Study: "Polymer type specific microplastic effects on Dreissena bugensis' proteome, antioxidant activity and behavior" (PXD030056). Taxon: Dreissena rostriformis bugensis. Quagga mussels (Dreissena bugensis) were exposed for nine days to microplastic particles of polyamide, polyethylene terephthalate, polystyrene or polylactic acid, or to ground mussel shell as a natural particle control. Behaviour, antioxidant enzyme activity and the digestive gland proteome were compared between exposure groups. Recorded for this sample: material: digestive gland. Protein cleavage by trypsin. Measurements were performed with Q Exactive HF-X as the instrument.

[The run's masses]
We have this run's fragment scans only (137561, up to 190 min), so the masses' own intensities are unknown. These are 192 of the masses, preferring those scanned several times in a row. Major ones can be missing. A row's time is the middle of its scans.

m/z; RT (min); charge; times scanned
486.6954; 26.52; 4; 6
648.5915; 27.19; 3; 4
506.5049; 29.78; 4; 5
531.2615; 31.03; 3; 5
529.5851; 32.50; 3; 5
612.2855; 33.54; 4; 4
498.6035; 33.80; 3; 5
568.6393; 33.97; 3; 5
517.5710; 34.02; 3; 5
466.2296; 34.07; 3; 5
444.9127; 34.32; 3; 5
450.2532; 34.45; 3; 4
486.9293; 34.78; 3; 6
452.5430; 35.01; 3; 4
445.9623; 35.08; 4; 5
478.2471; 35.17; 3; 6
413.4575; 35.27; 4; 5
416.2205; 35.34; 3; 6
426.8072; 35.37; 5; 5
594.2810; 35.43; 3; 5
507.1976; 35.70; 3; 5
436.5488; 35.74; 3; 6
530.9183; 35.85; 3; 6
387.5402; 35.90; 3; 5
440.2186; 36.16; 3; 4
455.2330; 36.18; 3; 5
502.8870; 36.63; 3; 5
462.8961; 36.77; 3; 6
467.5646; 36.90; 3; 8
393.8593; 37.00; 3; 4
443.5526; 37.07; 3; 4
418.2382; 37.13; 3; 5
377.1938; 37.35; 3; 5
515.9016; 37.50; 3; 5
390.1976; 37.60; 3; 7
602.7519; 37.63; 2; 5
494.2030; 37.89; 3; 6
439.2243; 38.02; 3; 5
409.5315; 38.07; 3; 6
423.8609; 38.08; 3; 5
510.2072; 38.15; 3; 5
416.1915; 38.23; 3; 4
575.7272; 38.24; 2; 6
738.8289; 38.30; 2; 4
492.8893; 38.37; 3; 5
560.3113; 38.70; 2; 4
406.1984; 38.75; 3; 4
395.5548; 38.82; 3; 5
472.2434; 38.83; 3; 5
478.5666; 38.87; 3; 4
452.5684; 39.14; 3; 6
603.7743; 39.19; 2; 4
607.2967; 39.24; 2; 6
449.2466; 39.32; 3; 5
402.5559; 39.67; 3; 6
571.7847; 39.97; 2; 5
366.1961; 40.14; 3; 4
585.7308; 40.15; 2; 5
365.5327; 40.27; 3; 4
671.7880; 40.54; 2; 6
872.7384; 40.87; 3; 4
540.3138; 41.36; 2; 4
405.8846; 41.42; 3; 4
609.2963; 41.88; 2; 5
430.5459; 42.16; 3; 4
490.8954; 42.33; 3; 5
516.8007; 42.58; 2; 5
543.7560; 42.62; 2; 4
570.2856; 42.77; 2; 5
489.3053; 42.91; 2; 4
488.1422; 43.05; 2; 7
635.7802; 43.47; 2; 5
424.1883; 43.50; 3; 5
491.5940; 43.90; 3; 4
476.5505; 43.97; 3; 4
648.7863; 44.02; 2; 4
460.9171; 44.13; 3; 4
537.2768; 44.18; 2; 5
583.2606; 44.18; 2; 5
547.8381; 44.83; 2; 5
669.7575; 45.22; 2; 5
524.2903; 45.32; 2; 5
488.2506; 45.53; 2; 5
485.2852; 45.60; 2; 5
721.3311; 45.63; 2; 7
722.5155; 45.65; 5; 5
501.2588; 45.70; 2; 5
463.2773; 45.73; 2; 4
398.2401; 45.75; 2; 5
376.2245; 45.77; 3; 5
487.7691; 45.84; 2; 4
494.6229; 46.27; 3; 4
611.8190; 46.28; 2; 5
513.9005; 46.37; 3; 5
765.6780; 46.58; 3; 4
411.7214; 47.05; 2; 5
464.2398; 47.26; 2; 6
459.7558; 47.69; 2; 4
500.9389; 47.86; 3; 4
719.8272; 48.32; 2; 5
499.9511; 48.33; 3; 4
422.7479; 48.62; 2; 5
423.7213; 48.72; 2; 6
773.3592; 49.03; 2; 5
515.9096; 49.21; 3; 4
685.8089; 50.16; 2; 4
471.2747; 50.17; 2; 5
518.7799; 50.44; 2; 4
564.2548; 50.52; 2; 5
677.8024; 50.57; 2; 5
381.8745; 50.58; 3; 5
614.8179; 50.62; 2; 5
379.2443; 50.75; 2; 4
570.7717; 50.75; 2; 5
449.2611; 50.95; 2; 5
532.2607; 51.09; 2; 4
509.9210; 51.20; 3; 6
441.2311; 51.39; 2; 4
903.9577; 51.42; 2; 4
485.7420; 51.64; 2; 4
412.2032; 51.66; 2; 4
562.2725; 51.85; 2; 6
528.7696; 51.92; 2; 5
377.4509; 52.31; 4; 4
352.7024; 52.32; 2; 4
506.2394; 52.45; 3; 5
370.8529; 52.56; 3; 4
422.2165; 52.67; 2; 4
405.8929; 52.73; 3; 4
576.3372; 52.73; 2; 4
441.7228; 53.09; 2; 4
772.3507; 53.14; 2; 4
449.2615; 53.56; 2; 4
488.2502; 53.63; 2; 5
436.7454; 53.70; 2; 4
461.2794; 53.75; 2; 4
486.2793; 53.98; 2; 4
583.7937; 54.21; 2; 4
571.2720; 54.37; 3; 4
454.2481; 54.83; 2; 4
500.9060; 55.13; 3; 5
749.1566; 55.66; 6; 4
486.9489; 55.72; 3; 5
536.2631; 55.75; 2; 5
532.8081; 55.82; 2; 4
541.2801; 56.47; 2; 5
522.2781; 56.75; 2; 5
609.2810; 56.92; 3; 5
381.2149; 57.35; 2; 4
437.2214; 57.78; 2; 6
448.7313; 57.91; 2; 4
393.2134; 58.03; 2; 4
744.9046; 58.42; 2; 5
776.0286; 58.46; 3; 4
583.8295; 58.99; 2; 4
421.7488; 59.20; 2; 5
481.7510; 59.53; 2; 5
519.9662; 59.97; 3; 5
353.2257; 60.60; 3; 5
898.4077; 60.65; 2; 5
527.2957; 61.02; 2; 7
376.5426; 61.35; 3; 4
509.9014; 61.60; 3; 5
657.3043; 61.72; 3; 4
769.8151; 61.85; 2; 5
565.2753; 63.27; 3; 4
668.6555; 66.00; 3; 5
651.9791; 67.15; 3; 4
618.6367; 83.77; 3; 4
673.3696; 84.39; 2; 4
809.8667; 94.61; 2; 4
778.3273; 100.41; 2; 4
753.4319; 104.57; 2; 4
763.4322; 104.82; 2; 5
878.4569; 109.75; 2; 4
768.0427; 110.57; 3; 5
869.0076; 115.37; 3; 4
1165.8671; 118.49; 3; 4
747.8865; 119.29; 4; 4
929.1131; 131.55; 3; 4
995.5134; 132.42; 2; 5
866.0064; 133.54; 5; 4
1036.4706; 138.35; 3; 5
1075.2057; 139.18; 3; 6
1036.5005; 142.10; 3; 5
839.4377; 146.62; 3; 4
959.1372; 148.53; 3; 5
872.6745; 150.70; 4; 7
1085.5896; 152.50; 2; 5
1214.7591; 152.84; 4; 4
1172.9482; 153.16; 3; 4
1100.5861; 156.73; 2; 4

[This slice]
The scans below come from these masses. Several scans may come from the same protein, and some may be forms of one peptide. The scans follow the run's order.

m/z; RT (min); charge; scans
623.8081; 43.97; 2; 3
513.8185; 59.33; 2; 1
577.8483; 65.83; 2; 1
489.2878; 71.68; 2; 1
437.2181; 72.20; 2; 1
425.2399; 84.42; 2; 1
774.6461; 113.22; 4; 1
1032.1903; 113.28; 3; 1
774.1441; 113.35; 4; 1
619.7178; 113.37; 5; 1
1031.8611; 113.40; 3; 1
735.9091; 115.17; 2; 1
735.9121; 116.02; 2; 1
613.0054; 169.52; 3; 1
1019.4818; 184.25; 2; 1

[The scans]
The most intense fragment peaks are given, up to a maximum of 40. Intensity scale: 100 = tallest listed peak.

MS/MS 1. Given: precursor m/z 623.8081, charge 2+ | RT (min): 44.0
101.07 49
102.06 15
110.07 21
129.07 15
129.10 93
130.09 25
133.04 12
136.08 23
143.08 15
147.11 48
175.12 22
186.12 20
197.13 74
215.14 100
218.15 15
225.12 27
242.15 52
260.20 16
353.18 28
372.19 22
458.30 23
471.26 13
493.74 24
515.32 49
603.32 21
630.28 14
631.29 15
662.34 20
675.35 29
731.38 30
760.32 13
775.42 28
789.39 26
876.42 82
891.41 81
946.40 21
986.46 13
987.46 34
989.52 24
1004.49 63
Peptide: EIQSNC[Carbamidomethyl]GPTIK (99%)
Fragment ions: {"215.14": "a2", "129.10": "y1-H2O", "876.42": "y8", "1004.49": "y9", "242.15": "int IQ", "101.07": "immonium Q", "515.32": "y5", "147.11": "y1", "987.46": "y9-NH3", "675.35": "y6", "353.18": "b3-H2O", "225.12": "b2-H2O", "789.39": "y7", "130.09": "y1-NH3", "493.74": "y9-H2O^2+", "458.30": "y4", "260.20": "y2", "102.06": "a1", "133.04": "immonium C(cam)"}

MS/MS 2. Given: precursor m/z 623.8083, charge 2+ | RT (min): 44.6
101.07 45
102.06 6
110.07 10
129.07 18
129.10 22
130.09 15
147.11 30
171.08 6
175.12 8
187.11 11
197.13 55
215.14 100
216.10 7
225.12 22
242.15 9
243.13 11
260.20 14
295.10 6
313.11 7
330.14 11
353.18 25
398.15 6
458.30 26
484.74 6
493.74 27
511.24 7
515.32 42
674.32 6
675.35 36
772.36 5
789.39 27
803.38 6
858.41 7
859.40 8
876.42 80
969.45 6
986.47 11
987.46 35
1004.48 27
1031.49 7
The same precursor as scan 1. Recurring here: scan 1's y1, y2, y4, y5, y6, y7, y8 and y9.
Peptide: EIQSNC[Carbamidomethyl]GPTIK (99%)
Fragment ions: {"215.14": "a2", "876.42": "y8", "101.07": "immonium Q", "515.32": "y5", "675.35": "y6", "987.46": "y9-NH3", "147.11": "y1", "789.39": "y7", "493.74": "y9-H2O^2+", "1004.48": "y9", "458.30": "y4", "353.18": "b3-H2O", "129.10": "y1-H2O", "225.12": "b2-H2O", "130.09": "y1-NH3", "260.20": "y2", "330.14": "int QSN", "243.13": "b2", "986.47": "y9-H2O", "242.15": "int IQ", "859.40": "y8-NH3", "216.10": "int QS", "858.41": "y8-H2O", "102.06": "a1", "772.36": "y7-NH3"}

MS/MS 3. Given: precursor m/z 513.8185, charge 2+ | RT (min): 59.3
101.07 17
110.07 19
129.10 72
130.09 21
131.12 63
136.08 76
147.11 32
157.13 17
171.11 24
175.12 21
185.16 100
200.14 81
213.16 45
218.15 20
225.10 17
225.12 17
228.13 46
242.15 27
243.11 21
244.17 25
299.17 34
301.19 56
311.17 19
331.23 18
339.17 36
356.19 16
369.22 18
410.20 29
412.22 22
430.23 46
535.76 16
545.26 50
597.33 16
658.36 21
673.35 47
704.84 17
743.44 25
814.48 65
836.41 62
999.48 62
Peptide: VLANAQVLAK (99%)
Fragment ions: {"185.16": "a2", "200.14": "y2-H2O", "129.10": "y1-H2O", "814.48": "y8", "213.16": "b2", "299.17": "int LAN", "147.11": "y1", "743.44": "y7", "130.09": "y1-NH3", "218.15": "y2", "331.23": "y3", "101.07": "immonium Q"}

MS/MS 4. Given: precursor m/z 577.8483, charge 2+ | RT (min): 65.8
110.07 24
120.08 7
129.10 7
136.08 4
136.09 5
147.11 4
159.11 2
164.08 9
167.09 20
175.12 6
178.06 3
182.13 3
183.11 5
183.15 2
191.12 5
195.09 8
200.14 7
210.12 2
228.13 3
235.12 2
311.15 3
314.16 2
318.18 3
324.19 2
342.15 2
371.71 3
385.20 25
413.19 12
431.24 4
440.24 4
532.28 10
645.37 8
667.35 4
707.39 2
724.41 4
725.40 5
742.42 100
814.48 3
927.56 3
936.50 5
Peptide: QVLANAQVLAK (90%)
Fragment ions: {"129.10": "y1-H2O", "200.14": "a2", "725.40": "b7", "147.11": "y1", "228.13": "b2", "927.56": "y9", "814.48": "y8", "707.39": "b7-H2O", "210.12": "b2-H2O", "324.19": "b3-NH3"}

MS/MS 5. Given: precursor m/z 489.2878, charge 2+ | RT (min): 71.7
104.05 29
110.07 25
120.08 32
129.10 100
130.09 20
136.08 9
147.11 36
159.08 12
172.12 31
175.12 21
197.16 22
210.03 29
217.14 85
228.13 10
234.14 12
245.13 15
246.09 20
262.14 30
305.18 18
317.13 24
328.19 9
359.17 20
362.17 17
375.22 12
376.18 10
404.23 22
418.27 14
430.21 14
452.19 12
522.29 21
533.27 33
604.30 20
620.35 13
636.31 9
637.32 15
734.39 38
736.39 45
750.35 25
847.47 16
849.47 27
Peptide: KIVDFLDK (99%)
Fragment ions: {"129.10": "y1-H2O", "736.39": "y6", "147.11": "y1", "120.08": "immonium F", "262.14": "y2", "849.47": "y7", "522.29": "y4", "130.09": "y1-NH3", "362.17": "int VDF", "637.32": "y5", "375.22": "y3", "376.18": "int DFL", "328.19": "int IVD"}

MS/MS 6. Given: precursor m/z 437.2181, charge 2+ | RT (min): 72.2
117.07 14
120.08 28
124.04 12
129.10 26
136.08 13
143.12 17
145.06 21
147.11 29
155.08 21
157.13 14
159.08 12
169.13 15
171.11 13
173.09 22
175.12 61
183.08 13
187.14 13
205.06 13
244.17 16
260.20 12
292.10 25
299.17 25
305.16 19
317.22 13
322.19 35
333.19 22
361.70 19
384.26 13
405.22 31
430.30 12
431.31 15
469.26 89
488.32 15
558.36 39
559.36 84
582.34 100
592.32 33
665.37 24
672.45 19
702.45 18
Peptide: SGM[Oxidation]IFFR (99%)
Fragment ions: {"582.34": "y4", "469.26": "y3", "175.12": "y1", "322.19": "y2", "405.22": "prec-CH4SO^2+", "120.08": "immonium F", "292.10": "b3", "665.37": "y5-CH4SO", "145.06": "b2", "305.16": "y2-NH3", "117.07": "a2"}

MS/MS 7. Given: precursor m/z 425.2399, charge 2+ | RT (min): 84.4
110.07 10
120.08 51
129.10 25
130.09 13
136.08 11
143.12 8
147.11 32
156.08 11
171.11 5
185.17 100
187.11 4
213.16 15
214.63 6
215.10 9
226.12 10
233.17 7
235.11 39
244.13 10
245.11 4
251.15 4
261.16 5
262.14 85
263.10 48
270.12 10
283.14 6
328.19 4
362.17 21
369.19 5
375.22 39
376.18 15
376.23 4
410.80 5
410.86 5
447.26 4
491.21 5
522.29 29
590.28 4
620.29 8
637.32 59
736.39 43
Compared with scan 5, this peptide measures about 128.10 Da lighter. The peaks in common include scan 5's y1, y2, y3, y4, y5 and y6.
Peptide: IVDFLDK (99%)
Fragment ions: {"185.17": "a2", "262.14": "y2", "637.32": "y5", "120.08": "immonium F", "263.10": "int DF", "736.39": "y6", "375.22": "y3", "235.11": "int DF-CO", "147.11": "y1", "522.29": "y4", "129.10": "y1-H2O", "362.17": "int VDF", "213.16": "b2", "376.18": "int DFL", "130.09": "y1-NH3", "244.13": "y2-H2O", "215.10": "int VD", "620.29": "y5-NH3", "233.17": "int FL-CO", "491.21": "int DFLD", "261.16": "int FL", "328.19": "b3", "245.11": "y2-NH3", "187.11": "int VD-CO"}

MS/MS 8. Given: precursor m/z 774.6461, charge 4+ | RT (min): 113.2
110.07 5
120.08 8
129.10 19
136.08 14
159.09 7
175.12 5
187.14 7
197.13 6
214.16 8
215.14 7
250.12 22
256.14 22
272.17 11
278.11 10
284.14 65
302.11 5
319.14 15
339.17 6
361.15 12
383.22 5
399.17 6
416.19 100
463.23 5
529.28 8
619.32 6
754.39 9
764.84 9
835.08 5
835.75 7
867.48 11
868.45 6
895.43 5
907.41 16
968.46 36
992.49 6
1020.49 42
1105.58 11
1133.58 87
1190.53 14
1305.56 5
Peptide: NYTLVSGGTDNHLIWVNLKPMEIDAHR picked at isotope +2 (55%)
Fragment ions: {"968.46": "y8", "250.12": "a2", "136.08": "immonium Y", "361.15": "b3-H2O", "278.11": "b2", "159.09": "immonium W", "175.12": "y1", "835.08": "y22^3+", "110.07": "immonium H", "383.22": "y3"}

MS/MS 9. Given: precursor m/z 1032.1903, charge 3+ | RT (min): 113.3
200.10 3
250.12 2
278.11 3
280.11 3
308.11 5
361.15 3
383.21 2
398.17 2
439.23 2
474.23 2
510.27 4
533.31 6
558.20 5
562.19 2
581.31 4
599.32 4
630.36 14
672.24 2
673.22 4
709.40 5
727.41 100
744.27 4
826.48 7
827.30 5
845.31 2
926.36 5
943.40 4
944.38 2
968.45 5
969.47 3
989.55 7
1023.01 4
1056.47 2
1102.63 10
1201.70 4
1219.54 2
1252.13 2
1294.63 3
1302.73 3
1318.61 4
Peptide: NYTLVSGGTDNHLIWVNLKPMEIDAHR picked at isotope +1 (60%)
Fragment ions: {"968.45": "y8", "361.15": "b3-H2O", "278.11": "b2", "250.12": "a2", "1252.13": "y22^2+", "474.23": "b4-H2O", "383.21": "y3"}

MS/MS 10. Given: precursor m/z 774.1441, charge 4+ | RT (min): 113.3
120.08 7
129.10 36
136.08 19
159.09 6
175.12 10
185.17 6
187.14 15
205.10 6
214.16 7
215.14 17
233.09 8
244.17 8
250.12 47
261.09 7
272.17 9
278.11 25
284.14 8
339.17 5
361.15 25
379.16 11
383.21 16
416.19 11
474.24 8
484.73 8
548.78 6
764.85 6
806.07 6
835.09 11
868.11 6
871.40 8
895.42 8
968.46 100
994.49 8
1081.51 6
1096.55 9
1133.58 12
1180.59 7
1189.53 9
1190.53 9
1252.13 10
Peptide: NYTLVSGGTDNHLIWVNLKPMEIDAHR (90%)
Fragment ions: {"968.46": "y8", "250.12": "a2", "361.15": "b3-H2O", "278.11": "b2", "136.08": "immonium Y", "215.14": "int TL", "383.21": "y3", "187.14": "int TL-CO", "379.16": "b3", "835.09": "y22^3+", "175.12": "y1", "1252.13": "y22^2+", "1096.55": "y9", "484.73": "y8^2+", "474.24": "b4-H2O", "871.40": "y7", "261.09": "b2-NH3", "548.78": "y9^2+", "159.09": "immonium W", "806.07": "y21^3+", "868.11": "y23^3+"}

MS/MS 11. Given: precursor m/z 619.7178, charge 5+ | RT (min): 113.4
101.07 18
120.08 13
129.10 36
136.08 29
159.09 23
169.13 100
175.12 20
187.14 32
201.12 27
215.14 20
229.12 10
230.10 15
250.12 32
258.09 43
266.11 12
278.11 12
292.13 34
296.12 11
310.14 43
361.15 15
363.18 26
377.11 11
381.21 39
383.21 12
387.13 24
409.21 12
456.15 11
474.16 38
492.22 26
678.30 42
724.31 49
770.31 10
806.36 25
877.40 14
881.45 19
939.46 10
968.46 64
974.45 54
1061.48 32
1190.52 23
Peptide: NYTLVSGGTDNHLIWVNLKPMEIDAHR picked at isotope +1 (55%)
Fragment ions: {"968.46": "y8", "250.12": "a2", "136.08": "immonium Y", "159.09": "immonium W", "175.12": "y1", "361.15": "b3-H2O", "278.11": "b2", "383.21": "y3"}

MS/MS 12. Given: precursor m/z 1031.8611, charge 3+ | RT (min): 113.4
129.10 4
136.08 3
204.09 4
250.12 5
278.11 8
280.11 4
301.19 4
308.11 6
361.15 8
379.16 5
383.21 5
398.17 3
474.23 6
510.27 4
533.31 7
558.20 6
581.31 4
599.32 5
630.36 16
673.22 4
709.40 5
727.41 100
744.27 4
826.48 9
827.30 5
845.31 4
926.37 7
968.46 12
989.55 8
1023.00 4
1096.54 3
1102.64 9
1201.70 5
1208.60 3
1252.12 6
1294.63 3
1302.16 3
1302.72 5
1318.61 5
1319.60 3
The same neutral mass as scan 10, at another charge and at about the same time. Shared peaks include that scan's b2, b3, y3, y8, y9 and y22^2+.
Peptide: NYTLVSGGTDNHLIWVNLKPMEIDAHR (90%)
Fragment ions: {"968.46": "y8", "361.15": "b3-H2O", "278.11": "b2", "474.23": "b4-H2O", "1252.12": "y22^2+", "383.21": "y3", "379.16": "b3", "250.12": "a2", "136.08": "immonium Y", "1096.54": "y9", "1208.60": "y21^2+"}

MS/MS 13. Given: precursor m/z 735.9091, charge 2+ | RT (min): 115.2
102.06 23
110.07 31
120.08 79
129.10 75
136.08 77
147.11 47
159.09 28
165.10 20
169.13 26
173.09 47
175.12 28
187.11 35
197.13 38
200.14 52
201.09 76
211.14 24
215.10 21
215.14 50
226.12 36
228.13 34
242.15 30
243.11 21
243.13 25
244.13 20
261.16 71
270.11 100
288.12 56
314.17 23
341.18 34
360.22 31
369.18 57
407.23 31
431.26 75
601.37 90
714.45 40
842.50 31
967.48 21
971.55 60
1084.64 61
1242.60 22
Peptide: AESVLEQIGIAVNK (99%)
Fragment ions: {"270.11": "b3-H2O", "601.37": "y6", "201.09": "b2", "129.10": "y1-H2O", "431.26": "y4", "261.16": "y2", "1084.64": "y10", "971.55": "y9", "369.18": "b4-H2O", "288.12": "b3", "215.14": "int LE-CO", "147.11": "y1", "173.09": "a2", "714.45": "y7", "187.11": "int SV", "842.50": "y8", "360.22": "y3", "242.15": "int QI", "243.13": "int LE", "102.06": "immonium E", "244.13": "y2-NH3"}

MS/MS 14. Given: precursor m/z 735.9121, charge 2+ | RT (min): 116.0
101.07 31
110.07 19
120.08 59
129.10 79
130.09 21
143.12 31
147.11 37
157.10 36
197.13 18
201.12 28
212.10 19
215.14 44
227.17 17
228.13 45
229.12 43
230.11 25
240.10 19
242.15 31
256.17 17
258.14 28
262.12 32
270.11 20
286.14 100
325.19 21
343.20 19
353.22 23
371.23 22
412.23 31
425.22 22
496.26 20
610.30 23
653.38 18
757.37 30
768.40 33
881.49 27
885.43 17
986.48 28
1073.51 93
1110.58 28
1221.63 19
Peptide: AESVLEQIGIAVNK (60%)
Fragment ions: {"129.10": "y1-H2O", "147.11": "y1", "101.07": "immonium Q", "757.37": "b7", "130.09": "y1-NH3", "270.11": "b3-H2O", "343.20": "y3-NH3"}
Probably co-isolated: IDGISTQFNAFMK, 2+, precursor 736.37. Ions: b2 229.12, b3 286.14, y3 425.22, y4 496.26, y5 610.30, y7 885.43, y8 986.48, y9 1073.51

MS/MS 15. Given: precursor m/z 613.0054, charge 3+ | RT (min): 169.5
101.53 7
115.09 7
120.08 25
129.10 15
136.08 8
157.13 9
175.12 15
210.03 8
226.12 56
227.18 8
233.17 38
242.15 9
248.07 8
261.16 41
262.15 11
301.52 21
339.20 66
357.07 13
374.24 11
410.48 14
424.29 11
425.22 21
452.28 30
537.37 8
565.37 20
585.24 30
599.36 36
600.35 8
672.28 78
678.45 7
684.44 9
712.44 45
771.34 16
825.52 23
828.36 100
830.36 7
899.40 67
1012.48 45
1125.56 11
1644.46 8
Peptide: LFLPQIIIAGVSC[Carbamidomethyl]YSR (99%)
Fragment ions: {"828.36": "y7", "672.28": "y5", "899.40": "y8", "339.20": "int LPQ", "226.12": "int PQ", "712.44": "b6", "1012.48": "y9", "261.16": "b2", "233.17": "a2", "599.36": "b5", "452.28": "int LPQI", "585.24": "y4", "120.08": "immonium F", "825.52": "b7", "425.22": "y3", "565.37": "int PQIII", "771.34": "y6", "175.12": "y1", "1125.56": "y10", "374.24": "b3", "262.15": "y2", "242.15": "int QI", "227.18": "int II", "248.07": "int SC[Carbamidomethyl]", "136.08": "immonium Y"}

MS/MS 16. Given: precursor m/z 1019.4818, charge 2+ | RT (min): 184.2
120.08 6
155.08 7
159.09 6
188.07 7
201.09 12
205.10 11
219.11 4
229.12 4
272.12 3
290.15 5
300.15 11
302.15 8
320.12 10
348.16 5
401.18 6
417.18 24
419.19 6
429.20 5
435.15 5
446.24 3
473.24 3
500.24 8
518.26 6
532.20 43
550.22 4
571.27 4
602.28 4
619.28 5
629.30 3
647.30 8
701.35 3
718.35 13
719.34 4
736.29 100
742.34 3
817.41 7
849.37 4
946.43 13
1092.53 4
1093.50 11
Peptide: AEVEAFAVQFPLPGFDS[Formyl]W (90%)
Fragment ions: {"736.29": "y6", "532.20": "int PGFDS[Formyl]", "417.18": "int PGFD", "946.43": "y8", "201.09": "b2", "300.15": "b3", "1093.50": "y9", "205.10": "y1", "320.12": "y2", "302.15": "int PGF", "647.30": "b6", "500.24": "b5", "817.41": "b8", "155.08": "int PG", "120.08": "immonium F", "159.09": "immonium W", "435.15": "y3", "348.16": "int EAF", "429.20": "b4", "290.15": "int AFA", "849.37": "y7", "219.11": "int AF", "1092.53": "b10", "229.12": "int EV", "629.30": "b6-H2O", "446.24": "int FAVQ"}

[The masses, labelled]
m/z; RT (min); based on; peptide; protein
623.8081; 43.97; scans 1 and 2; EIQSNC[Carbamidomethyl]GPTIK; Serine hydroxymethyltransferase (A0A9D4RE75)
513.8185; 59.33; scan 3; VLANAQVLAK; Serine hydroxymethyltransferase (A0A9D4RE75)
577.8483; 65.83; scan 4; QVLANAQVLAK; Serine hydroxymethyltransferase (A0A9D4RE75)
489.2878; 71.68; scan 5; KIVDFLDK; Serine hydroxymethyltransferase (A0A9D4RE75)
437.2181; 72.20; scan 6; SGM[Oxidation]IFFR; Serine hydroxymethyltransferase (A0A9D4RE75)
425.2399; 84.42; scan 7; IVDFLDK; Serine hydroxymethyltransferase (A0A9D4RE75)
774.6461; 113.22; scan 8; NYTLVSGGTDNHLIWVNLKPMEIDAHR picked at isotope +2 (uncertain); Serine hydroxymethyltransferase (A0A9D4RE75), if the peptide is right
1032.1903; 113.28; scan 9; NYTLVSGGTDNHLIWVNLKPMEIDAHR picked at isotope +1 (uncertain); Serine hydroxymethyltransferase (A0A9D4RE75), if the peptide is right
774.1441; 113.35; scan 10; NYTLVSGGTDNHLIWVNLKPMEIDAHR; Serine hydroxymethyltransferase (A0A9D4RE75)
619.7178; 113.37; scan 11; NYTLVSGGTDNHLIWVNLKPMEIDAHR picked at isotope +1 (uncertain); Serine hydroxymethyltransferase (A0A9D4RE75), if the peptide is right
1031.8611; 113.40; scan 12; NYTLVSGGTDNHLIWVNLKPMEIDAHR; Serine hydroxymethyltransferase (A0A9D4RE75)
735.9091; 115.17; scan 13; AESVLEQIGIAVNK; Serine hydroxymethyltransferase (A0A9D4RE75)
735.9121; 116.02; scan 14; AESVLEQIGIAVNK (uncertain); Serine hydroxymethyltransferase (A0A9D4RE75), if the peptide is right
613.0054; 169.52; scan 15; LFLPQIIIAGVSC[Carbamidomethyl]YSR; Serine hydroxymethyltransferase (A0A9D4RE75)
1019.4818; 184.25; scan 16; AEVEAFAVQFPLPGFDS[Formyl]W; Serine hydroxymethyltransferase (A0A9D4RE75)

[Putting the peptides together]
- Scans 1, 2, 3, 4, 5, 6, 7, 10, 12, 13, 15 and 16: 10 peptides of Serine hydroxymethyltransferase (DPMN_026357, A0A9D4RE75, Dreissena polymorpha). These scans cover residues 191-206, 263-269, 328-338, 344-384, 418-425, 432-442 and 463-480 of its 480 residues. Scans 8, 9, 11 and 14 may belong here too.